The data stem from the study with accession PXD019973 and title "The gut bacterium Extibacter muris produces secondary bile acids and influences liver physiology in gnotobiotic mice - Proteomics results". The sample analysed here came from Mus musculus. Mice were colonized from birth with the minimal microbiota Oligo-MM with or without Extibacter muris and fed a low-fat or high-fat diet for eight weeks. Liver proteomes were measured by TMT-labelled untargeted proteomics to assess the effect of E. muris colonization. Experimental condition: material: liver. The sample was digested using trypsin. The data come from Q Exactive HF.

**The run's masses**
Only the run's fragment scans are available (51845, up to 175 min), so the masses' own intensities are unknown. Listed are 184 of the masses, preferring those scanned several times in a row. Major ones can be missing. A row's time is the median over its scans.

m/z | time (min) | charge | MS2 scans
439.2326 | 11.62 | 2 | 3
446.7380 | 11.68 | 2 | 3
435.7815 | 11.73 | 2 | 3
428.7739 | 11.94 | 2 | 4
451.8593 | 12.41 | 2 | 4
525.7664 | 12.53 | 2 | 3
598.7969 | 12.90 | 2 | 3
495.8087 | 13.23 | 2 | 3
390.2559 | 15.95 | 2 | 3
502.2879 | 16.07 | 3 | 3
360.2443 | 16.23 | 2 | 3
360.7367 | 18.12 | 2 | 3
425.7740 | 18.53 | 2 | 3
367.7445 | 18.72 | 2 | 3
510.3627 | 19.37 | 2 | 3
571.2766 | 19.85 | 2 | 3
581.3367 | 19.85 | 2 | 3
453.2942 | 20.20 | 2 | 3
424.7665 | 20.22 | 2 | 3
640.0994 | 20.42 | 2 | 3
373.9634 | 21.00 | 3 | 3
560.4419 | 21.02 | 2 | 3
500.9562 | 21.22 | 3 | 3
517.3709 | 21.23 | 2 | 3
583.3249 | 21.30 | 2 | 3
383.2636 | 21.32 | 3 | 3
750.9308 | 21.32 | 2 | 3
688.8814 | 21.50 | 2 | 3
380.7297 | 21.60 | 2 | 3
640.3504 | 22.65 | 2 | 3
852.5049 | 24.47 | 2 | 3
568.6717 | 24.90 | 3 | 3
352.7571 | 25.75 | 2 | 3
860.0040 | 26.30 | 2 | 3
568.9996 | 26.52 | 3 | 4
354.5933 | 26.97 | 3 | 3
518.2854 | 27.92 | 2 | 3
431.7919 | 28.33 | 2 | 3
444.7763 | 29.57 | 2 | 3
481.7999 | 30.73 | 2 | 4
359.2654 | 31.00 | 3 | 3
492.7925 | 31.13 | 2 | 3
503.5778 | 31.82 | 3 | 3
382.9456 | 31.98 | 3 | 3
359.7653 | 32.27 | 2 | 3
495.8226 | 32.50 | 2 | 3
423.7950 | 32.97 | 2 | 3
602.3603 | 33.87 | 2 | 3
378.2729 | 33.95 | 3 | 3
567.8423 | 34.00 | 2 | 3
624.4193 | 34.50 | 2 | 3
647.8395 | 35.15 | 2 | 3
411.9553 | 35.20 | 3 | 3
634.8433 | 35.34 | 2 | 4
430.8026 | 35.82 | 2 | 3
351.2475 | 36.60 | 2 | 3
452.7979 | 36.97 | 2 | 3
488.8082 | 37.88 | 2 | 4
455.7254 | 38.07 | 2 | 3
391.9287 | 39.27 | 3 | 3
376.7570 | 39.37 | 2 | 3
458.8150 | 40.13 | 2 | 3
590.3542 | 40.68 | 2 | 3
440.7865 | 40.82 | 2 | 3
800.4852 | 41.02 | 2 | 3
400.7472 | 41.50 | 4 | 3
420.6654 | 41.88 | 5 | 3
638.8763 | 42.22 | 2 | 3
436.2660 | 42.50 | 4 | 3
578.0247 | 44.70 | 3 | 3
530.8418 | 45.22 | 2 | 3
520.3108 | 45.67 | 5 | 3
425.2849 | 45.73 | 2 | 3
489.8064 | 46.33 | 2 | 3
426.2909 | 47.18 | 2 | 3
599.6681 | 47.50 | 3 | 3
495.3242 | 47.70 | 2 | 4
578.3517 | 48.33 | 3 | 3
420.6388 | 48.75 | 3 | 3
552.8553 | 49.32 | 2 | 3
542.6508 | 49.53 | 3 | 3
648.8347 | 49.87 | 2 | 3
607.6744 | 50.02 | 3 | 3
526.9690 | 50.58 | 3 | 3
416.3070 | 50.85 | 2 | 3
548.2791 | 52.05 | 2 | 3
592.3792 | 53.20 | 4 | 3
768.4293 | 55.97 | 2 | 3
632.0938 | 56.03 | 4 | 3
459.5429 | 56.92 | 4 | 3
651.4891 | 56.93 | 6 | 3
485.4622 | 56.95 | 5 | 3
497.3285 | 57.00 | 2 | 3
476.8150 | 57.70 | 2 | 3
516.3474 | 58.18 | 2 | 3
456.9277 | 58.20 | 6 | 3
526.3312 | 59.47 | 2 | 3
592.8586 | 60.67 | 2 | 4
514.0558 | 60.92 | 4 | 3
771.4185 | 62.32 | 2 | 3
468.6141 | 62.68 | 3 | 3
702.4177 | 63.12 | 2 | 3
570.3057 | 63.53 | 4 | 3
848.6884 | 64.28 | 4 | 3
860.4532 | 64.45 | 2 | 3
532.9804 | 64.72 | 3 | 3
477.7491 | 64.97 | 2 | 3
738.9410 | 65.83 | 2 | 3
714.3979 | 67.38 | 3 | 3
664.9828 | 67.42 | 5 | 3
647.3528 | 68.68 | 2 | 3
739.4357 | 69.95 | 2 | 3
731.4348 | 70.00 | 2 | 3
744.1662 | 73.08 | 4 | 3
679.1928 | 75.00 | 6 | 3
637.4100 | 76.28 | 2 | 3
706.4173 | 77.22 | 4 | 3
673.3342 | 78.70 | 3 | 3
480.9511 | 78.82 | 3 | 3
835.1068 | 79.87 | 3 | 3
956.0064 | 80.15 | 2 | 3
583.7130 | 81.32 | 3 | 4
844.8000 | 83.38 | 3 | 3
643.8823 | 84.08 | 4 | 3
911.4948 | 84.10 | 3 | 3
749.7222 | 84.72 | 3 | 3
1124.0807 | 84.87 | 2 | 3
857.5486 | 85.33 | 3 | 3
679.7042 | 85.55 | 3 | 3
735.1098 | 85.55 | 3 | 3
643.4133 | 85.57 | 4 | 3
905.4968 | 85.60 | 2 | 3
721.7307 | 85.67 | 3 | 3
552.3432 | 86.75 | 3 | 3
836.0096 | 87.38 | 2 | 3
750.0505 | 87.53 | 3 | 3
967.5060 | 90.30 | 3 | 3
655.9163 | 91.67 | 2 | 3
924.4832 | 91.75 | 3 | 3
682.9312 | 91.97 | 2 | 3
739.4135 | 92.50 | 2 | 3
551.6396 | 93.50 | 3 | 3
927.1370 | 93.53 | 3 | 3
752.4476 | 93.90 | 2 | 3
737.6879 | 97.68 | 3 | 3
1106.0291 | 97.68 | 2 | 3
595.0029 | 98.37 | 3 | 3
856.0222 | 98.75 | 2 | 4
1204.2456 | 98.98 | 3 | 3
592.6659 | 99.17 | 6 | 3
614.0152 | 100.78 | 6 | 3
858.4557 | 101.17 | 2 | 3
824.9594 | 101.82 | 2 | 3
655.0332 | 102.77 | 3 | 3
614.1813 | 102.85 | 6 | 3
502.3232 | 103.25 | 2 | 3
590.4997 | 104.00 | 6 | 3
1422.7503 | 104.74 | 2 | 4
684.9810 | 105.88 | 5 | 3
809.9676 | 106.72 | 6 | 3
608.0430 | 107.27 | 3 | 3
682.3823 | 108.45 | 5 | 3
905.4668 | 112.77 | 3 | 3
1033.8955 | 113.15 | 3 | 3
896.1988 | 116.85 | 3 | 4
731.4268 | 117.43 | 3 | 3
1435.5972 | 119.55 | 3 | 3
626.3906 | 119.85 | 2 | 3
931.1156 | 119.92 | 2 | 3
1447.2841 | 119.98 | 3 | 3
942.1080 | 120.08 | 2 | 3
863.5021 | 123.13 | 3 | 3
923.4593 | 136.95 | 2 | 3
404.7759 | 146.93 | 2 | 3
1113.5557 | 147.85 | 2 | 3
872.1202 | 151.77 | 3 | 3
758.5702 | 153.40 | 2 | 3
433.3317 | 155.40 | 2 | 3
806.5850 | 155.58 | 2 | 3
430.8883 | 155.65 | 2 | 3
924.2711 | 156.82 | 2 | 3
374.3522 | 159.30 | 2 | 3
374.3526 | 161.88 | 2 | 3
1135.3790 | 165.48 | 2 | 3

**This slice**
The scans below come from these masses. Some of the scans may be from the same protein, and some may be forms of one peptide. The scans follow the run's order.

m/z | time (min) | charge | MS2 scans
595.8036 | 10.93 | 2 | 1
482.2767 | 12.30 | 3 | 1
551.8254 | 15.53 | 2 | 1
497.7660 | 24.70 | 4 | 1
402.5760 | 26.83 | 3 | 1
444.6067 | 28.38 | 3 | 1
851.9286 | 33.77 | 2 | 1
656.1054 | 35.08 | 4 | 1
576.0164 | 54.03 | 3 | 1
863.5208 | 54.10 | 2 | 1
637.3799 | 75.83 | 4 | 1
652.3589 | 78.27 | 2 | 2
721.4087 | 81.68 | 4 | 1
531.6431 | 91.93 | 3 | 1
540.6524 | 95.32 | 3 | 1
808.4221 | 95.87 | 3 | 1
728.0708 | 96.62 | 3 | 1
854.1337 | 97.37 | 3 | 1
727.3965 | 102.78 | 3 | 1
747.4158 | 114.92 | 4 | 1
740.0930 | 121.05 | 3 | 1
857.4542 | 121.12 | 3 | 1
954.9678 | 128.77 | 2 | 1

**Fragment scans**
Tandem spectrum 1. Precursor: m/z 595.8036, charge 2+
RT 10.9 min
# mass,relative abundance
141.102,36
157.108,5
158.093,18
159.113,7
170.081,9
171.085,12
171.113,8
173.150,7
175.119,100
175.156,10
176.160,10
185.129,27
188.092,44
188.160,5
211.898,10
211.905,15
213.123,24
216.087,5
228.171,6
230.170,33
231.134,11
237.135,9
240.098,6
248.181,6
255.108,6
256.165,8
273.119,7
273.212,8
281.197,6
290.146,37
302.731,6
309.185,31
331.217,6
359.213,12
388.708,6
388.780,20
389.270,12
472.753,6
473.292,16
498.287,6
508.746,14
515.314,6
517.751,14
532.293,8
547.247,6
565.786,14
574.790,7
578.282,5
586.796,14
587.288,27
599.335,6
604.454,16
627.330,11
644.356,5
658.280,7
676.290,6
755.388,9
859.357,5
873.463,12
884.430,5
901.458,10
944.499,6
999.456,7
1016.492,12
Fragment assignments: 175.119 [y1 +R], 290.146 [y2 +D], 547.247 [y4 +QE], 676.290 [y5 +E], 359.213 [b1 +(tmt)-E], 515.314 [b2 +R], 644.356 [b3 +E], 901.458 [b5 +QE], 1016.492 [b6 +D], 508.746 [b6^2+], 157.108 [y1-H2O], 158.093 [y1-NH3], 273.119 [y2-NH3], 658.280 [y5-H2O], 498.287 [b2-NH3], 627.330 [b3-NH3], 755.388 [b4-NH3], 884.430 [b5-NH3], 999.456 [b6-NH3], 331.217 [a1], 873.463 [a5], 586.796 [precursor-H2O^2+], 587.288 [precursor-NH3^2+], 230.170 [tag ion]
Candidate: (tmt)-EREQEDR
Posterior probability: 95%
Source protein: Src substrate cortactin (Cttn, Q60598)

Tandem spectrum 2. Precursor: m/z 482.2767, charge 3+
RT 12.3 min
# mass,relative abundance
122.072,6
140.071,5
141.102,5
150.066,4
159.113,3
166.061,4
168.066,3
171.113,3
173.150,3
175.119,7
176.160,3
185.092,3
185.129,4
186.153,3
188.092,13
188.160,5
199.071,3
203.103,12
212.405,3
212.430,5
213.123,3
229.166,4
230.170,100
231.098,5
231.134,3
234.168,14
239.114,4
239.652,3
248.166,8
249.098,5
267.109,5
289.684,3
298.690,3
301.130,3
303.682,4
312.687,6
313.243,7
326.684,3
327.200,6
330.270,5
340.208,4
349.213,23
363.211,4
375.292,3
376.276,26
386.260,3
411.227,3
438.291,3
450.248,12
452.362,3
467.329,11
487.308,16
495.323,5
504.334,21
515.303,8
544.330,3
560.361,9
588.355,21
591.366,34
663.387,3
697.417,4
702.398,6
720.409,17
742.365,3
Fragment assignments: 376.276 [y1 +K(tmt)], 504.334 [y2 +Q], 591.366 [y3 +S], 720.409 [y4 +E], 231.098 [b2 +TE], 588.355 [b3 +K(tmt)], 363.211 [b4^2+ +H], 487.308 [y2-NH3], 702.398 [y4-H2O], 663.387 [y7-H2O^2+], 203.103 [a2], 560.361 [a3], 230.170 [tag ion]
Candidate: TEK(tmt)HESQK(tmt)
Posterior probability: 99%
Source protein: Src substrate cortactin (Cttn, Q60598)

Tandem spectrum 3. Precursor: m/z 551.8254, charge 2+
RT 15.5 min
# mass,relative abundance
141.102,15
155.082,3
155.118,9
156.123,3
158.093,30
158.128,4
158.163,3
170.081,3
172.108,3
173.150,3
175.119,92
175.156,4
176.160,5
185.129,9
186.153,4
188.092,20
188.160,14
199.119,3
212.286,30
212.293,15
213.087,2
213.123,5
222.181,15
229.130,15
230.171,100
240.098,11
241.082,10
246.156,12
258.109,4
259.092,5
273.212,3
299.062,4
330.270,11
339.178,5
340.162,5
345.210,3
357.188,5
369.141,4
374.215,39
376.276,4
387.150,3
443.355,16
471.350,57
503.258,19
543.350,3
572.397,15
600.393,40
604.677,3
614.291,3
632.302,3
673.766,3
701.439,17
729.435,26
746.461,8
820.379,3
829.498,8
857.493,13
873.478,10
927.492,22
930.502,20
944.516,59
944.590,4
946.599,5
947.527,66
Fragment assignments: 175.119 [y1 +R], 246.156 [y2 +A], 374.215 [y3 +Q], 503.258 [y4 +E], 632.302 [y5 +E], 471.350 [b2 +K(tmt)L], 600.393 [b3 +E], 729.435 [b4 +E], 857.493 [b5 +Q], 158.093 [y1-NH3], 229.130 [y2-NH3], 357.188 [y3-NH3], 614.291 [y5-H2O], 330.270 [a1], 443.355 [a2], 572.397 [a3], 701.439 [a4], 829.498 [a5], 240.098 [internal EQ-H2O], 241.082 [internal EE-H2O], 258.109 [internal EQ], 259.092 [internal EE], 369.141 [internal EEQ-H2O], 387.150 [internal EEQ], 230.171 [tag ion]
Candidate: K(tmt)LEEQAR
Posterior probability: 65%
Source protein: Src substrate cortactin (Cttn, Q60598), if the peptide is right

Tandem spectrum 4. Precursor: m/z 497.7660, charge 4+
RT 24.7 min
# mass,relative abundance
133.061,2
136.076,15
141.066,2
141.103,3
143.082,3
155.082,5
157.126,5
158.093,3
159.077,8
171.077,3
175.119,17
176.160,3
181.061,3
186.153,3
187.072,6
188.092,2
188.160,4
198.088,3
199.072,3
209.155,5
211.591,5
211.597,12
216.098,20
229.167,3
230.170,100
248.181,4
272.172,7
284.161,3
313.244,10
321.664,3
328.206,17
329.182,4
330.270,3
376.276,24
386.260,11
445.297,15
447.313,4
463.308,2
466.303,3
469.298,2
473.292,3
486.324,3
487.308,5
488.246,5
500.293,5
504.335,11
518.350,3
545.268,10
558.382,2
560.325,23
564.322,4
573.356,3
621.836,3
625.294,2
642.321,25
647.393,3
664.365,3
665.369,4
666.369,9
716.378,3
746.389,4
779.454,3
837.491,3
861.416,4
Fragment assignments: 175.119 [y1 +R], 488.246 [y4 +PSE], 545.268 [y5 +G], 642.321 [y6 +P], 321.664 [y6^2+], 500.293 [y7^2+ +K(tmt)], 564.322 [y8^2+ +Q], 621.836 [y9^2+ +D], 445.297 [b2 +SK(tmt)], 560.325 [b3 +D], 746.389 [b5 +AD], 861.416 [b6 +D], 158.093 [y1-NH3], 625.294 [y6-NH3], 716.378 [internal DDQK(tmt)], 230.170 [tag ion]
Candidate: SK(tmt)DADDQK(tmt)PGPSER
Posterior probability: 99%
Source protein: Scaffold attachment factor B1 (Safb, D3YXK2)

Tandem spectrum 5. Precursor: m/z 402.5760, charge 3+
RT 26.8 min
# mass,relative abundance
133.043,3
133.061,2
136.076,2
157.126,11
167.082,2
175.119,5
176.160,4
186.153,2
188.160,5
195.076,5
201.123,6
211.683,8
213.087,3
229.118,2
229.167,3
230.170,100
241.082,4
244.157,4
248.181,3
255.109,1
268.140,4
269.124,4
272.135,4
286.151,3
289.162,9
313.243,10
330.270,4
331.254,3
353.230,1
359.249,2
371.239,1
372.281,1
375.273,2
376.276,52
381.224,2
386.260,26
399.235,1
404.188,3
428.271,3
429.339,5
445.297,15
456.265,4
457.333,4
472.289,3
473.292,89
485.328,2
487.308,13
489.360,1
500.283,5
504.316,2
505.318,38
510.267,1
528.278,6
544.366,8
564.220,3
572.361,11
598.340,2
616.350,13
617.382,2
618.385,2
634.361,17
Fragment assignments: none
Candidate: unidentified

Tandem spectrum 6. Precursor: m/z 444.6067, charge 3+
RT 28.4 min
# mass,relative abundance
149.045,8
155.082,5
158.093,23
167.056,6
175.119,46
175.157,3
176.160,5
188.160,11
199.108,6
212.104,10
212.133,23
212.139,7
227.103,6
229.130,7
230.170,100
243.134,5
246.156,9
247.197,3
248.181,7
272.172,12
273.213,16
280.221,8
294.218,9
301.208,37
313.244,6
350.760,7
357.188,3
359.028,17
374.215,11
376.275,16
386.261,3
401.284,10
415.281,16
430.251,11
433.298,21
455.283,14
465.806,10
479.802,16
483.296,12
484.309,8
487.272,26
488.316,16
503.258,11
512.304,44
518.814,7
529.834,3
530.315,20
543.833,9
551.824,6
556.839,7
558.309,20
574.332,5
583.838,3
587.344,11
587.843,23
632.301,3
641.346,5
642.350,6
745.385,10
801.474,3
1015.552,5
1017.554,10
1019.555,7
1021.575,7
Fragment assignments: 175.119 [y1 +R], 246.156 [y2 +A], 374.215 [y3 +Q], 503.258 [y4 +E], 632.301 [y5 +E], 745.385 [y6 +L], 294.218 [b1^2+ +(tmt)-K(tmt)], 350.760 [b2^2+ +L], 415.281 [b3^2+ +E], 479.802 [b4^2+ +E], 543.833 [b5^2+ +Q], 158.093 [y1-NH3], 229.130 [y2-NH3], 357.188 [y3-NH3], 230.170 [tag ion]
Candidate: (tmt)-K(tmt)LEEQAR
Posterior probability: 99%
Source protein: Src substrate cortactin (Cttn, Q60598)

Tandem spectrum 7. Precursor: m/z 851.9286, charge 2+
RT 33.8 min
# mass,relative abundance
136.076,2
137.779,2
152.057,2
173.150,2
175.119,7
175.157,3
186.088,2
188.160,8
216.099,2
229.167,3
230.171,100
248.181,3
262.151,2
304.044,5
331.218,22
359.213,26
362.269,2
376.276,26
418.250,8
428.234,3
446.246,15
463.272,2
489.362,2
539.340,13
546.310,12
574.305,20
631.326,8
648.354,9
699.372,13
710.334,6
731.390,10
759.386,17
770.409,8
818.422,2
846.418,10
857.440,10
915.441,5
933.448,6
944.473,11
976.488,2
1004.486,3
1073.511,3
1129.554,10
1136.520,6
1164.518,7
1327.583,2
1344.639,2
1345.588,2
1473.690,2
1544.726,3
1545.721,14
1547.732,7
Fragment assignments: 376.276 [y1 +K(tmt)], 539.340 [y2 +Y], 699.372 [y3 +C(cam)], 770.409 [y4 +A], 857.440 [y5 +S], 944.473 [y6 +S], 1129.554 [y8 +GQ], 1344.639 [y10 +SQ], 359.213 [b1 +(tmt)-E], 446.246 [b2 +S], 574.305 [b3 +Q], 631.326 [b4 +G], 759.386 [b5 +Q], 846.418 [b6 +S], 933.448 [b7 +S], 1004.486 [b8 +A], 1164.518 [b9 +C(cam)], 1327.583 [b10 +Y], 428.234 [b2-H2O], 915.441 [b7-H2O], 331.218 [a1], 418.250 [a2], 546.310 [a3], 731.390 [a5], 818.422 [a6], 976.488 [a8], 1136.520 [a9], 186.088 [internal QG], 216.099 [internal SQ], 136.076 [imm. Y], 230.171 [tag ion]
Candidate: (tmt)-ESQGQSSAC(cam)YK(tmt)
Posterior probability: 99%
Source protein: Selenoprotein P (Selenop, P70274)

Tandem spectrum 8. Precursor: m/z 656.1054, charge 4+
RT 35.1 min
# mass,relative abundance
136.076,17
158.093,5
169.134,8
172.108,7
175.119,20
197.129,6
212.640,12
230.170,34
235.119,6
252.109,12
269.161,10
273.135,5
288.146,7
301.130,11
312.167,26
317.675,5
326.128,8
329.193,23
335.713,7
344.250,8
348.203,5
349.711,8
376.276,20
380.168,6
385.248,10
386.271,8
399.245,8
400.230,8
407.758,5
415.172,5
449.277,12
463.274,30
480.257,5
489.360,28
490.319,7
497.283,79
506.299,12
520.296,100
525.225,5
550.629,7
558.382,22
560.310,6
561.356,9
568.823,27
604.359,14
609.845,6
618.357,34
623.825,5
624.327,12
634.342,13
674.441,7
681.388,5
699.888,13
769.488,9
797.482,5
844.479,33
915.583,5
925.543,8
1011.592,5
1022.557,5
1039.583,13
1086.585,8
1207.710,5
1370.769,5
Fragment assignments: 175.119 [y1 +R], 329.193 [y3 +PG], 400.230 [y4 +A], 497.283 [y5 +P], 634.342 [y6 +H], 317.675 [y6^2+], 844.479 [y8 +PL], 1086.585 [y10 +NQ], 386.271 [b1 +(tmt)-R], 349.711 [b5^2+], 797.482 [b6 +V], 399.245 [b6^2+], 925.543 [b7 +Q], 463.274 [b7^2+], 1039.583 [b8 +N], 520.296 [b8^2+], 568.823 [b9^2+ +P], 618.357 [b10^2+ +V], 699.888 [b11^2+ +Y], 550.629 [b13^3+ +HN], 158.093 [y1-NH3], 312.167 [y3-NH3], 480.257 [y5-NH3], 681.388 [b5-NH3], 1022.557 [b8-NH3], 560.310 [b9-NH3^2+], 609.845 [b10-NH3^2+], 769.488 [a6], 1011.592 [a8], 169.134 [internal PV-CO], 197.129 [internal PV], 235.119 [internal HP], 252.109 [internal HN], 273.135 [internal YH-CO], 301.130 [internal YH], 348.203 [internal PLH], 380.168 [internal HNQ], 415.172 [internal YHN], 136.076 [imm. Y], 230.170 [tag ion]
Candidate: (tmt)-RPAGSVQNPVYHNQPLHPAPGR
Posterior probability: 99%
Source protein: Epidermal growth factor receptor (Egfr, Q01279)

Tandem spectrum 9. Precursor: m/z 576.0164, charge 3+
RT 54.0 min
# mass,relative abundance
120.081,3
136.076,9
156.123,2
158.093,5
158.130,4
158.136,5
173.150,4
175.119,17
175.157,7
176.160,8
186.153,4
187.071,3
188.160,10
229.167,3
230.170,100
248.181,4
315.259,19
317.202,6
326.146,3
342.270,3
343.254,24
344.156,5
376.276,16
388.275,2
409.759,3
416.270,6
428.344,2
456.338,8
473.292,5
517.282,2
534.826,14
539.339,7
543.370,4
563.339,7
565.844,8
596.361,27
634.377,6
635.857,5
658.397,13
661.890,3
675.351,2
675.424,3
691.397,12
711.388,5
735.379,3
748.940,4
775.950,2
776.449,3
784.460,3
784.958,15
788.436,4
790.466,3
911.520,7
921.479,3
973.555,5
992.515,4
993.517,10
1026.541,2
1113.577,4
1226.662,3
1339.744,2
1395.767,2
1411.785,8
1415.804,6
Fragment assignments: 376.276 [y1 +K(tmt)], 539.339 [y2 +Y], 596.361 [y3 +G], 711.388 [y4 +D], 534.826 [y5^2+ +K(tmt)], 635.857 [y7^2+ +SD], 343.254 [b1 +(tmt)-I], 456.338 [b2 +I], 543.370 [b3 +S], 658.397 [b4 +D], 565.844 [b6^2+ +K(tmt)D], 315.259 [a1], 428.344 [a2], 675.351 [internal SDK(tmt)D], 136.076 [imm. Y], 230.170 [tag ion]
Candidate: (tmt)-IISDK(tmt)DGYK(tmt)
Posterior probability: 99%
Source protein: Dipeptidyl peptidase 4 (Dpp4, P28843)

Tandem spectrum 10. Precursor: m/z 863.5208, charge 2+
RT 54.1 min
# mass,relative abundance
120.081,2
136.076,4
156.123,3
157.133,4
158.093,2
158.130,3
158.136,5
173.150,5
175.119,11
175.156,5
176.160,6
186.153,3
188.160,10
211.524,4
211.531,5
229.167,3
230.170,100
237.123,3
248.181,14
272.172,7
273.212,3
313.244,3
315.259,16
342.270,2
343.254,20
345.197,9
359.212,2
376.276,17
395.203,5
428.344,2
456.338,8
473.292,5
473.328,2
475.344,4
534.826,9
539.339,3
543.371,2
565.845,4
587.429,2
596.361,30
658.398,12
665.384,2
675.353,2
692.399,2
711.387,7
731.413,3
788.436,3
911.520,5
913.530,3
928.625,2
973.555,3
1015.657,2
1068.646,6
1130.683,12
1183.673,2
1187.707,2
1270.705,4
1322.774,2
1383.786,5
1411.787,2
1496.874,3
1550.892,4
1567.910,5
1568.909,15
The same neutral mass as scan 9, at another charge and at about the same time. Recurring here: scan 9's b3, b4, b6^2+, y1, y2, y3, y4 and y5^2+.
Fragment assignments: 376.276 [y1 +K(tmt)], 539.339 [y2 +Y], 596.361 [y3 +G], 711.387 [y4 +D], 1068.646 [y5 +K(tmt)], 534.826 [y5^2+], 1183.673 [y6 +D], 1270.705 [y7 +S], 1383.786 [y8 +I], 692.399 [y8^2+], 343.254 [b1 +(tmt)-I], 456.338 [b2 +I], 543.371 [b3 +S], 658.398 [b4 +D], 1015.657 [b5 +K(tmt)], 1130.683 [b6 +D], 565.845 [b6^2+], 1187.707 [b7 +G], 315.259 [a1], 428.344 [a2], 675.353 [internal SDK(tmt)D], 136.076 [imm. Y], 230.170 [tag ion]
Candidate: (tmt)-IISDK(tmt)DGYK(tmt)
Posterior probability: 99%
Source protein: Dipeptidyl peptidase 4 (Dpp4, P28843)

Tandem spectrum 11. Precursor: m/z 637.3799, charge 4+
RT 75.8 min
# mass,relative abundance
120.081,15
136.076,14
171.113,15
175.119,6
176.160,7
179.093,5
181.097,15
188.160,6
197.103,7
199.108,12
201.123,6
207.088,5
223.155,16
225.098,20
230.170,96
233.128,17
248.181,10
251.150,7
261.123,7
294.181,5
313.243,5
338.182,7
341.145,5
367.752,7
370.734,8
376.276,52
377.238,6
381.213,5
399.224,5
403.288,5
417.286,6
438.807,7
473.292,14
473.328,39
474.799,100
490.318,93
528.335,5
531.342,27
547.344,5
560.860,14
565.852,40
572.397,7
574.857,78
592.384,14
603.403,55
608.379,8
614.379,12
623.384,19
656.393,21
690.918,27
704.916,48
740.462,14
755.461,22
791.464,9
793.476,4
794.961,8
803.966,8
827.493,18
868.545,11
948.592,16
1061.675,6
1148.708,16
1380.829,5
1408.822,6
Fragment assignments: 376.276 [y1 +K(tmt)], 490.318 [y2 +N], 603.403 [y3 +I], 740.462 [y4 +H], 370.734 [y4^2+], 827.493 [y5 +S], 377.238 [b1 +(tmt)-F], 367.752 [b2^2+ +K(tmt)], 417.286 [b3^2+ +V], 948.592 [b4 +D], 474.799 [b4^2+], 1061.675 [b5 +L], 531.342 [b5^2+], 1148.708 [b6 +S], 574.857 [b6^2+], 623.384 [b7^2+ +P], 1408.822 [b8 +Y], 704.916 [b8^2+], 803.966 [b10^2+ +PT], 473.292 [y2-NH3], 565.852 [b6-H2O^2+], 614.379 [b7-H2O^2+], 794.961 [b10-H2O^2+], 1380.829 [a8], 171.113 [internal PT-CO], 181.097 [internal PT-H2O], 197.103 [internal SH-CO], 199.108 [internal PT], 201.123 [internal LS], 207.088 [internal SH-H2O], 223.155 [internal HI-CO], 225.098 [internal SH], 233.128 [internal PY-CO], 251.150 [internal HI], 261.123 [internal PY], 338.182 [internal ISH], 399.224 [internal PTIS], 120.081 [imm. F], 136.076 [imm. Y], 230.170 [tag ion]
Candidate: (tmt)-FK(tmt)VDLSPYPTISHINK(tmt)
Posterior probability: 99%
Source protein: Maleylacetoacetate isomerase (Gstz1, Q9WVL0)

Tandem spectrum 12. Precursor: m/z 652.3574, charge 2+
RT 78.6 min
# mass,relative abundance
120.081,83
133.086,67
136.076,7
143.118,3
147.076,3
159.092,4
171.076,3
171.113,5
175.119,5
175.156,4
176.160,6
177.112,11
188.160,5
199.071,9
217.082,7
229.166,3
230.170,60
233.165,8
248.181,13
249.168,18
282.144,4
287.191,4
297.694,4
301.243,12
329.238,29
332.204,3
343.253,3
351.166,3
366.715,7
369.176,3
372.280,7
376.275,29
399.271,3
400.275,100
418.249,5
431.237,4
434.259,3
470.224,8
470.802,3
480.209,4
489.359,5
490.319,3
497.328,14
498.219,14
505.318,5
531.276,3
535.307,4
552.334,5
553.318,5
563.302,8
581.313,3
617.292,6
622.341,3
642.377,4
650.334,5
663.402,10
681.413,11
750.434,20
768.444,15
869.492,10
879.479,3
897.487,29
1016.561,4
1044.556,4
Fragment assignments: 147.076 [y2 +GA], 329.238 [b1 +(tmt)-V], 400.275 [b2 +A], 497.328 [b3 +P], 681.413 [b5 +PS], 768.444 [b6 +S], 897.487 [b7 +E], 1044.556 [b8 +F], 663.402 [b5-H2O], 750.434 [b6-H2O], 879.479 [b7-H2O], 301.243 [a1], 372.280 [a2], 869.492 [a7], 1016.561 [a8], 143.118 [internal IG-CO], 171.113 [internal IG], 199.071 [internal SE-H2O], 217.082 [internal SE], 282.144 [internal PPS], 369.176 [internal PPSS], 498.219 [internal PPSSE], 120.081 [imm. F], 230.170 [tag ion]
Candidate: (tmt)-VAPPSSEFIGA
Posterior probability: 99%
Source protein: Epidermal growth factor receptor (Egfr, Q01279)

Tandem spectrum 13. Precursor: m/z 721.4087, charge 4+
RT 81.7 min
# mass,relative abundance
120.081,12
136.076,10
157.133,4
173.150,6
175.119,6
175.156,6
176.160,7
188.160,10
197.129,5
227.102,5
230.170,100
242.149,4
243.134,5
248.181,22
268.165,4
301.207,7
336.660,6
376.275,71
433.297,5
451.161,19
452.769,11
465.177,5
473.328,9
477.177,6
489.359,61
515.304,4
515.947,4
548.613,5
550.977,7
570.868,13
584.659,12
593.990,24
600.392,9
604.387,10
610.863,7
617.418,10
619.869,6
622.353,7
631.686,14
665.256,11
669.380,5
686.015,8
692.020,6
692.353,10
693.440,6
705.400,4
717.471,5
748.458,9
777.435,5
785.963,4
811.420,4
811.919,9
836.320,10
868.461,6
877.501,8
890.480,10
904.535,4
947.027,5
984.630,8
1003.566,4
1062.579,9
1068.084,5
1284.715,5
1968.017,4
Fragment assignments: 376.275 [y1 +K(tmt)], 489.359 [y2 +L], 617.418 [y3 +Q], 748.458 [y4 +M], 877.501 [y5 +E], 301.207 [b1 +(tmt)-A], 904.535 [b4 +MK(tmt)D], 452.769 [b4^2+], 550.977 [b8^3+], 890.480 [b9^2+ +E], 593.990 [b9^3+], 947.027 [b10^2+ +I], 631.686 [b10^3+], 1003.566 [b11^2+ +L], 669.380 [b11^3+], 1068.084 [b12^2+ +E], 600.392 [y3-NH3], 230.170 [tag ion]
Candidate: (tmt)-AMK(tmt)DEEK(tmt)MEILEMQLK(tmt)
Posterior probability: 99%
Source protein: Tropomyosin alpha-4 chain (Tpm4, Q6IRU2)

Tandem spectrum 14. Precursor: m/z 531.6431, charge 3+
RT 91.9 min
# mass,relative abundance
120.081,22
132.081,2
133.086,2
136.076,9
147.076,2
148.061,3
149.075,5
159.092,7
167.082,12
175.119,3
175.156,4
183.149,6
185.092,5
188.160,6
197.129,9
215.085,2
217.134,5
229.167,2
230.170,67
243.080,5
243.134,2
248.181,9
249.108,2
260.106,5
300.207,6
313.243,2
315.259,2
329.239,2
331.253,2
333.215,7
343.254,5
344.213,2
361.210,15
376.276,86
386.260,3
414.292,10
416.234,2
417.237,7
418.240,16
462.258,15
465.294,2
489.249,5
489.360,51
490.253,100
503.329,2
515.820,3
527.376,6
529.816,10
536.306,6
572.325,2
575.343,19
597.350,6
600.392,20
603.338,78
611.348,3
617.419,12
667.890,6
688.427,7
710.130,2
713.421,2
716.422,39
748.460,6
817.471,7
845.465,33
Against scan 13, this peptide measures about 1289.70 Da lighter. Recurring here: that scan's y1, y2, y3 and y4.
Fragment assignments: 376.276 [y1 +K(tmt)], 489.360 [y2 +L], 617.419 [y3 +Q], 748.460 [y4 +M], 361.210 [b1 +(tmt)-M], 490.253 [b2 +E], 603.338 [b3 +I], 716.422 [b4 +L], 845.465 [b5 +E], 600.392 [y3-NH3], 333.215 [a1], 462.258 [a2], 575.343 [a3], 688.427 [a4], 817.471 [a5], 243.134 [internal EI], 260.106 [internal MQ], 230.170 [tag ion]
Candidate: (tmt)-MEILEMQLK(tmt)
Posterior probability: 99%
Source protein: Tropomyosin alpha-4 chain (Tpm4, Q6IRU2)

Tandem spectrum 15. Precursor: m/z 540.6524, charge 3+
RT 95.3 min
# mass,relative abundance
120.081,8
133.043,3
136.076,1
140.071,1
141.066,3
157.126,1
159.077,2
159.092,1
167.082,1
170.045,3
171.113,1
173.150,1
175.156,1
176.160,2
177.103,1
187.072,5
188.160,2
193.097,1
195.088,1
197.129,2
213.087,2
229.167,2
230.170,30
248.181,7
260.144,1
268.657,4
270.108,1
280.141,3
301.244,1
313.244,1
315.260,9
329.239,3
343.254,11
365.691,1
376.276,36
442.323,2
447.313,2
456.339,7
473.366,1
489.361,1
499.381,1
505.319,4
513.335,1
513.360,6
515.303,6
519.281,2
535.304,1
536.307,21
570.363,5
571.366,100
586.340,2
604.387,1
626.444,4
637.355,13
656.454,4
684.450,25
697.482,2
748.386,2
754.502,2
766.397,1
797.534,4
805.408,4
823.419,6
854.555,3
Fragment assignments: 376.276 [y1 +K(tmt)], 536.307 [y2 +C(cam)], 268.657 [y2^2+], 637.355 [y3 +T], 766.397 [y4 +E], 823.419 [y5 +G], 343.254 [b1 +(tmt)-I], 456.339 [b2 +L], 571.366 [b3 +D], 684.450 [b4 +I], 797.534 [b5 +L], 854.555 [b6 +G], 519.281 [y2-NH3], 260.144 [y2-NH3^2+], 748.386 [y4-H2O], 805.408 [y5-H2O], 315.260 [a1], 656.454 [a4], 159.077 [internal GE-CO], 171.113 [internal LG], 187.072 [internal GE], 133.043 [imm. C(cam)], 230.170 [tag ion]
Candidate: (tmt)-ILDILGETC(cam)K(tmt)
Posterior probability: 99%
Source protein: Scaffold attachment factor B1 (Safb, D3YXK2) (or a close relative)

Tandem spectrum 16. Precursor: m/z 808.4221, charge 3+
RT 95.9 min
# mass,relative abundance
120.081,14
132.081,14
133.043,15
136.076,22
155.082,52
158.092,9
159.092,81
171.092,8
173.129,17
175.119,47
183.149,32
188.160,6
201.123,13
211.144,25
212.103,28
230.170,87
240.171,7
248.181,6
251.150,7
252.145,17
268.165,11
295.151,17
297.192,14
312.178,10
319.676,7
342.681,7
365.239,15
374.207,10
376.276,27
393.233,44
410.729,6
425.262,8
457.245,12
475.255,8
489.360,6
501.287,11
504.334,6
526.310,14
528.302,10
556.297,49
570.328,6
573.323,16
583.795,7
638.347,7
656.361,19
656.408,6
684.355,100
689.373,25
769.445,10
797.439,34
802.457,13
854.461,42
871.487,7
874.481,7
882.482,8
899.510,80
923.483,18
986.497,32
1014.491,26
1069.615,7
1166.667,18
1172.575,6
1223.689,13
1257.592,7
Fragment assignments: 175.119 [y1 +R], 312.178 [y2 +H], 425.262 [y3 +L], 526.310 [y4 +T], 689.373 [y5 +Y], 802.457 [y6 +L], 899.510 [y7 +P], 1069.615 [y9 +GL], 1166.667 [y10 +P], 1223.689 [y11 +G], 393.233 [b1 +(tmt)-Y], 556.297 [b2 +Y], 684.355 [b3 +Q], 797.439 [b4 +L], 854.461 [b5 +G], 1014.491 [b6 +C(cam)], 1257.592 [b8 +WG], 158.092 [y1-NH3], 295.151 [y2-NH3], 882.482 [y7-NH3], 365.239 [a1], 528.302 [a2], 656.361 [a3], 769.445 [a4], 986.497 [a6], 155.082 [internal GP], 183.149 [internal LP-CO], 211.144 [internal LP], 212.103 [internal GPG], 251.150 [internal LH], 268.165 [internal PGL], 374.207 [internal PLY], 475.255 [internal PLYT], 133.043 [imm. C(cam)], 136.076 [imm. Y], 159.092 [imm. W], 230.170 [tag ion]
Candidate: (tmt)-YYQLGC(cam)WGPGLPLYTLHR
Posterior probability: 99%
Source protein: Dipeptidyl peptidase 4 (Dpp4, P28843)

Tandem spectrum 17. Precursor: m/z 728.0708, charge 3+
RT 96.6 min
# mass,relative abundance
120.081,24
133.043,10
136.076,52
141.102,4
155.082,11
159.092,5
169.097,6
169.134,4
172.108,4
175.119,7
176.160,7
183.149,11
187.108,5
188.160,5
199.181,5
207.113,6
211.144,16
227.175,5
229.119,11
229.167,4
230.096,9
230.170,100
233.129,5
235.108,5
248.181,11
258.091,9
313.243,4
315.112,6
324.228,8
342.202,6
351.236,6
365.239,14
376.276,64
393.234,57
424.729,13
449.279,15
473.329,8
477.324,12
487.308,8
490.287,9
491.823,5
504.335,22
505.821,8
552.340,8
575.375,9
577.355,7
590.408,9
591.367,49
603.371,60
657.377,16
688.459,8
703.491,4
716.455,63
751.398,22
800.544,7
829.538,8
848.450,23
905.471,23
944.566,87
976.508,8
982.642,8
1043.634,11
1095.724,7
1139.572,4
Fragment assignments: 376.276 [y1 +K(tmt)], 504.335 [y2 +Q], 591.367 [y3 +S], 751.398 [y4 +C(cam)], 848.450 [y5 +P], 424.729 [y5^2+], 905.471 [y6 +G], 976.508 [y7 +A], 1139.572 [y8 +Y], 393.234 [b1 +(tmt)-Y], 490.287 [b2 +P], 603.371 [b3 +L], 716.455 [b4 +L], 829.538 [b5 +L], 944.566 [b6 +D], 1043.634 [b7 +V], 487.308 [y2-NH3], 365.239 [a1], 575.375 [a3], 688.459 [a4], 155.082 [internal GP], 183.149 [internal PL-CO], 199.181 [internal LL-CO], 207.113 [internal YA-CO], 211.144 [internal PL], 227.175 [internal LL], 229.119 [internal LD], 230.096 [internal PC(cam)-CO], 235.108 [internal YA], 258.091 [internal PC(cam)], 315.112 [internal GPC(cam)], 324.228 [internal PLL], 342.202 [internal LLD], 552.340 [internal PLLLD], 133.043 [imm. C(cam)], 136.076 [imm. Y], 230.170 [tag ion]
Candidate: (tmt)-YPLLLDVYAGPC(cam)SQK(tmt)
Posterior probability: 99%
Source protein: Dipeptidyl peptidase 4 (Dpp4, P28843)

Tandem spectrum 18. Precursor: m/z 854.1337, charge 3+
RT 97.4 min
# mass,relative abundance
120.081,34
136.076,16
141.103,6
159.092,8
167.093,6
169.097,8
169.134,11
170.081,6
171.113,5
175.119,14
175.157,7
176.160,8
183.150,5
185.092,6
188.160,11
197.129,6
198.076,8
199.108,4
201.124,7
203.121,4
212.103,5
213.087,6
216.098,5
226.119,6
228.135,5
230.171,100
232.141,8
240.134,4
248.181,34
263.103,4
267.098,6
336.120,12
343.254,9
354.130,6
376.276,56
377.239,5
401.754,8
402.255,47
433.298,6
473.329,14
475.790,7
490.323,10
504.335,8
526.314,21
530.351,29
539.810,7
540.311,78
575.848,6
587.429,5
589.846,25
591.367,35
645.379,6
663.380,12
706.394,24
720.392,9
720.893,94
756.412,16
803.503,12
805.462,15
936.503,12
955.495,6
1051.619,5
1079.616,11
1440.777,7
Fragment assignments: 376.276 [y1 +K(tmt)], 504.335 [y2 +Q], 591.367 [y3 +S], 706.394 [y4 +D], 805.462 [y5 +V], 936.503 [y6 +M], 587.429 [b1 +(tmt)-K(tmt)], 803.503 [b3 +TD], 402.255 [b3^2+], 475.790 [b4^2+ +F], 1079.616 [b5 +E], 540.311 [b5^2+], 589.846 [b6^2+ +V], 663.380 [b7^2+ +F], 1440.777 [b8 +D], 720.893 [b8^2+], 756.412 [b9^2+ +A], 1051.619 [a5], 216.098 [internal SQ], 263.103 [internal DF], 120.081 [imm. F], 230.171 [tag ion]
Candidate: (tmt)-K(tmt)TDFEVFDALMVDSQK(tmt)
Posterior probability: 99%
Source protein: 5'-AMP-activated protein kinase subunit beta-1 (Prkab1, Q9R078)

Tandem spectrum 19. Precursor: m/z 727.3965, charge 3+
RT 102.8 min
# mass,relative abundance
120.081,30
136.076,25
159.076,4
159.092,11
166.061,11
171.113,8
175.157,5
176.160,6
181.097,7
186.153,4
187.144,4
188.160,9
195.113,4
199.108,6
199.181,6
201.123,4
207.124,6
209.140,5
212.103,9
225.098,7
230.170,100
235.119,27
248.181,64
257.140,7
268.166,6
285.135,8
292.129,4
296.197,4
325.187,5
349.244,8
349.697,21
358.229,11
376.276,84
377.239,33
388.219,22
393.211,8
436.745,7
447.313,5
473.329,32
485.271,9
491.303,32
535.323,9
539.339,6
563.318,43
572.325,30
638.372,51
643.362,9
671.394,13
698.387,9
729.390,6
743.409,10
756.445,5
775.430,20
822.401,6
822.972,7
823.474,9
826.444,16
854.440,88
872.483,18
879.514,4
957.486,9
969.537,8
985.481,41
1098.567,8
Fragment assignments: 376.276 [y1 +K(tmt)], 491.303 [y2 +D], 638.372 [y3 +F], 775.430 [y4 +H], 388.219 [y4^2+], 872.483 [y5 +P], 436.745 [y5^2+], 969.537 [y6 +P], 485.271 [y6^2+], 377.239 [b1 +(tmt)-F], 563.318 [b2 +W], 854.440 [b4 +YQ], 985.481 [b5 +M], 1098.567 [b6 +I], 349.244 [a1], 535.323 [a2], 698.387 [a3], 826.444 [a4], 957.486 [a5], 195.113 [internal PP], 207.124 [internal PH-CO], 235.119 [internal PH], 257.140 [internal HF-CO], 285.135 [internal HF], 292.129 [internal YQ], 120.081 [imm. F], 136.076 [imm. Y], 159.092 [imm. W], 230.170 [tag ion]
Candidate: (tmt)-FWYQMILPPHFDK(tmt)
Posterior probability: 99%
Source protein: Dipeptidyl peptidase 4 (Dpp4, P28843)

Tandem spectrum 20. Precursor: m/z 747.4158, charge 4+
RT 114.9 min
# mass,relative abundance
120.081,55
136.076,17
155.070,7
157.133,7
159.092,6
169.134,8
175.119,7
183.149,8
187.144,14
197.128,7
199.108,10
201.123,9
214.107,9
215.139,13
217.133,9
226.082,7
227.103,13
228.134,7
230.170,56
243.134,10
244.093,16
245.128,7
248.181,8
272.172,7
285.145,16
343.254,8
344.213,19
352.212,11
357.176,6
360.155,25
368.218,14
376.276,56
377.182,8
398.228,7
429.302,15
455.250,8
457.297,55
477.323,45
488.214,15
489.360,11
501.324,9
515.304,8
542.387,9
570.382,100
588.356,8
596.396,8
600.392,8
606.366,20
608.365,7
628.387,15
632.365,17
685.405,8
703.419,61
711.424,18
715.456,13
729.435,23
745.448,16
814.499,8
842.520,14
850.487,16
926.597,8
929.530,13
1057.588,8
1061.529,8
Fragment assignments: 175.119 [y1 +R], 272.172 [y2 +P], 343.254 [b1 +(tmt)-I], 515.304 [b3 +DG], 628.387 [b4 +I], 729.435 [b5 +T], 842.520 [b6 +I], 850.487 [y7-H2O], 711.424 [b5-H2O], 600.392 [a4], 136.076 [imm. Y], 230.170 [tag ion]
Candidate: (tmt)-IDGITIVQSLAIMEYLEETRPIPR
Posterior probability: 90%
Source protein: Maleylacetoacetate isomerase (Gstz1, Q9WVL0)

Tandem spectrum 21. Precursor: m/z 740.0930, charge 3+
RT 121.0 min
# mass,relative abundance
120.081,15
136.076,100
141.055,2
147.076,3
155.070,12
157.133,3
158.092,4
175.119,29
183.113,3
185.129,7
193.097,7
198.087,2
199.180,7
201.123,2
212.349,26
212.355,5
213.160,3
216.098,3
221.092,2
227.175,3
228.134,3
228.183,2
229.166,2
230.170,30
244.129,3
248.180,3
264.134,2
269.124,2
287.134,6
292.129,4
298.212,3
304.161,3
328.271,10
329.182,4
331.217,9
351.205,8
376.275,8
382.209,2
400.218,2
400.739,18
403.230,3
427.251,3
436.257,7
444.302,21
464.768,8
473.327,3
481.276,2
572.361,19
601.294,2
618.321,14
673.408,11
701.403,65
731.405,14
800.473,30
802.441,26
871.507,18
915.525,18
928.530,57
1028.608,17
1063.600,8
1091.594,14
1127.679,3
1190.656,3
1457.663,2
Fragment assignments: 175.119 [y1 +R], 304.161 [y2 +E], 403.230 [y3 +V], 618.321 [y5 +NT], 731.405 [y6 +L], 802.441 [y7 +A], 915.525 [y8 +I], 1028.608 [y9 +L], 1127.679 [y10 +V], 331.217 [b1 +(tmt)-T], 444.302 [b2 +I], 572.361 [b3 +Q], 701.403 [b4 +E], 800.473 [b5 +V], 871.507 [b6 +A], 928.530 [b7 +G], 1091.594 [b8 +Y], 1190.656 [b9 +V], 158.092 [y1-NH3], 287.134 [y2-NH3], 244.129 [y4-NH3^2+], 601.294 [y5-NH3], 673.408 [a4], 1063.600 [a8], 157.133 [internal IA-CO], 183.113 [internal TV-H2O], 185.129 [internal IA], 193.097 [internal GY-CO], 198.087 [internal NT-H2O], 199.180 [internal LI-CO], 201.123 [internal TV], 213.160 [internal VL], 216.098 [internal NT], 221.092 [internal GY], 227.175 [internal LI], 228.134 [internal LN], 292.129 [internal AGY], 298.212 [internal LIA], 329.182 [internal LNT], 400.218 [internal ALNT], 136.076 [imm. Y], 230.170 [tag ion]
Candidate: (tmt)-TIQEVAGYVLIALNTVER
Posterior probability: 99%
Source protein: Epidermal growth factor receptor (Egfr, Q01279)

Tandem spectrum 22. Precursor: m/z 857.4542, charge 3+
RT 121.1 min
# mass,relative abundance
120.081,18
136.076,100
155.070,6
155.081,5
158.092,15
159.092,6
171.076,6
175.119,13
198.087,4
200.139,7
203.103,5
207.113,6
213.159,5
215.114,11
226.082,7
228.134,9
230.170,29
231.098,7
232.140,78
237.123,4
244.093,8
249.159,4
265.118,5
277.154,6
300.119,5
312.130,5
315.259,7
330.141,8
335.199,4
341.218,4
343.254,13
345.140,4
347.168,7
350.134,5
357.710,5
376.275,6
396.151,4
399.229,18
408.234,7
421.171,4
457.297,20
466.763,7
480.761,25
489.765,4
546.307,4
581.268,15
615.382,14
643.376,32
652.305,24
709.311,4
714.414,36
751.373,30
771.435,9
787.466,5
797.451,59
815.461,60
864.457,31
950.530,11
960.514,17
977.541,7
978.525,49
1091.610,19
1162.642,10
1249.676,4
Fragment assignments: 175.119 [y1 +R], 232.140 [y2 +G], 347.168 [y3 +D], 581.268 [y5 +SF], 652.305 [y6 +A], 751.373 [y7 +V], 864.457 [y8 +I], 977.541 [y9 +I], 343.254 [b1 +(tmt)-L], 457.297 [b2 +N], 643.376 [b3 +W], 714.414 [b4 +A], 815.461 [b5 +T], 978.525 [b6 +Y], 1091.610 [b7 +L], 1162.642 [b8 +A], 1249.676 [b9 +S], 158.092 [y1-NH3], 215.114 [y2-NH3], 330.141 [y3-NH3], 480.761 [y9-NH3^2+], 797.451 [b5-H2O], 960.514 [b6-H2O], 315.259 [a1], 615.382 [a3], 787.466 [a5], 950.530 [a6], 200.139 [internal NI-CO], 203.103 [internal TE-CO], 213.159 [internal IV], 226.082 [internal EN-H2O], 228.134 [internal NI], 231.098 [internal TE], 237.123 [internal TY-CO], 244.093 [internal EN], 249.159 [internal YL-CO], 265.118 [internal TY], 277.154 [internal YL], 341.218 [internal NII], 345.140 [internal TEN], 350.134 [internal SFD], 421.171 [internal ASFD], 120.081 [imm. F], 136.076 [imm. Y], 159.092 [imm. W], 230.170 [tag ion]
Candidate: (tmt)-LNWATYLASTENIIVASFDGR
Posterior probability: 99%
Source protein: Dipeptidyl peptidase 4 (Dpp4, P28843)

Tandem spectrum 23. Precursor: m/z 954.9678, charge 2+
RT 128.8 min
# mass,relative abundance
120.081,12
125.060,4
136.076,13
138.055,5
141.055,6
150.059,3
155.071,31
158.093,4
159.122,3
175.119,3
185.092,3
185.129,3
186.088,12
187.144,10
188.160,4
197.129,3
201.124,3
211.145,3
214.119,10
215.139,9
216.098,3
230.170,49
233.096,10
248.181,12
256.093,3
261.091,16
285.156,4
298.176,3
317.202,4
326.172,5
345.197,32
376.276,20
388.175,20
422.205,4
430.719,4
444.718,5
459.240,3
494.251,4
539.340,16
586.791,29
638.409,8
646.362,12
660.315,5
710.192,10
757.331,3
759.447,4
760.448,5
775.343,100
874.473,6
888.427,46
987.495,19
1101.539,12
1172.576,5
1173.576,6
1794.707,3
Fragment assignments: 150.059 [y1 +M], 345.197 [b1 +(tmt)-N(deam)], 459.240 [b2 +N], 660.315 [b4 +SN], 775.343 [b5 +D], 888.427 [b6 +I], 987.495 [b7 +V], 1101.539 [b8 +N], 1172.576 [b9 +A], 233.096 [y2-H2O], 757.331 [b5-H2O], 317.202 [a1], 285.156 [internal VNA], 230.170 [tag ion], 1173.576 [b9 isotope]
Candidate: (tmt)-N(deam)NSNDIVNAIMELTM
Posterior probability: 95%
Source protein: Nascent polypeptide-associated complex subunit alpha (Naca, Q60817)

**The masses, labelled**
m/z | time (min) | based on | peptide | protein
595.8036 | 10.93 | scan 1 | (tmt)-EREQEDR | Cttn
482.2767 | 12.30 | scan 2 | TEK(tmt)HESQK(tmt) | Cttn
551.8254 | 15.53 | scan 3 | K(tmt)LEEQAR (uncertain) | Cttn, if the peptide is right
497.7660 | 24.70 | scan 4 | SK(tmt)DADDQK(tmt)PGPSER | Safb
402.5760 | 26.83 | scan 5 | unknown | -
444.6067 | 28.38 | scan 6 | (tmt)-K(tmt)LEEQAR | Cttn
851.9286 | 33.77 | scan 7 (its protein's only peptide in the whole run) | (tmt)-ESQGQSSAC(cam)YK(tmt) | Selenop (rests on one peptide)
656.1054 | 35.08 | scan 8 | (tmt)-RPAGSVQNPVYHNQPLHPAPGR | Egfr
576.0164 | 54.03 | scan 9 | (tmt)-IISDK(tmt)DGYK(tmt) | Dpp4
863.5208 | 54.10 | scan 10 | (tmt)-IISDK(tmt)DGYK(tmt) | Dpp4
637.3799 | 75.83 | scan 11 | (tmt)-FK(tmt)VDLSPYPTISHINK(tmt) | Gstz1
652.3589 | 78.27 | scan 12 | (tmt)-VAPPSSEFIGA | Egfr
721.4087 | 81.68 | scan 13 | (tmt)-AMK(tmt)DEEK(tmt)MEILEMQLK(tmt) | Tpm4
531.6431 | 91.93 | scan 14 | (tmt)-MEILEMQLK(tmt) | Tpm4
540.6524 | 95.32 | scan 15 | (tmt)-ILDILGETC(cam)K(tmt) | Safb (or a close relative)
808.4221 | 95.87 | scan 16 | (tmt)-YYQLGC(cam)WGPGLPLYTLHR | Dpp4
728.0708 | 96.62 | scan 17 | (tmt)-YPLLLDVYAGPC(cam)SQK(tmt) | Dpp4
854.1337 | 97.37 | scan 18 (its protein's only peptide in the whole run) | (tmt)-K(tmt)TDFEVFDALMVDSQK(tmt) | Prkab1 (rests on one peptide)
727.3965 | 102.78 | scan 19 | (tmt)-FWYQMILPPHFDK(tmt) | Dpp4
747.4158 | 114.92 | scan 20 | (tmt)-IDGITIVQSLAIMEYLEETRPIPR | Gstz1
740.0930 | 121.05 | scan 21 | (tmt)-TIQEVAGYVLIALNTVER | Egfr
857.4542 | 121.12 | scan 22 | (tmt)-LNWATYLASTENIIVASFDGR | Dpp4
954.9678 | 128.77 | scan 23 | (tmt)-N(deam)NSNDIVNAIMELTM | Naca

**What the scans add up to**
- Scans 1, 2 and 6: 3 peptides of Src substrate cortactin (Cttn, Q60598). These scans cover residues 182-189, 360-366 and 390-396 of its 546 residues. Scan 3 may belong here too.
- Scans 4 and 15: 2 peptides of Scaffold attachment factor B1 (Safb, D3YXK2). These scans cover residues 217-226 and 558-571 of its 937 residues. 1 of the peptides could also come from a close relative.
- Scans 8, 12 and 21: 3 peptides of Epidermal growth factor receptor (Egfr, Q01279). These scans cover residues 81-98, 1100-1121 and 1200-1210 of its 1210 residues.
- Scans 9, 10, 16, 17, 19 and 22: 5 peptides of Dipeptidyl peptidase 4 (Dpp4, P28843). These scans cover residues 368-376, 461-478, 518-530, 534-548 and 555-575 of its 760 residues.
- Scans 11 and 20: 2 peptides of Maleylacetoacetate isomerase (Gstz1, Q9WVL0). These scans cover residues 64-87 and 176-191 of its 216 residues.
- Scans 13 and 14: 2 peptides of Tropomyosin alpha-4 chain (Tpm4, Q6IRU2). These scans cover residues 98-113 of its 248 residues.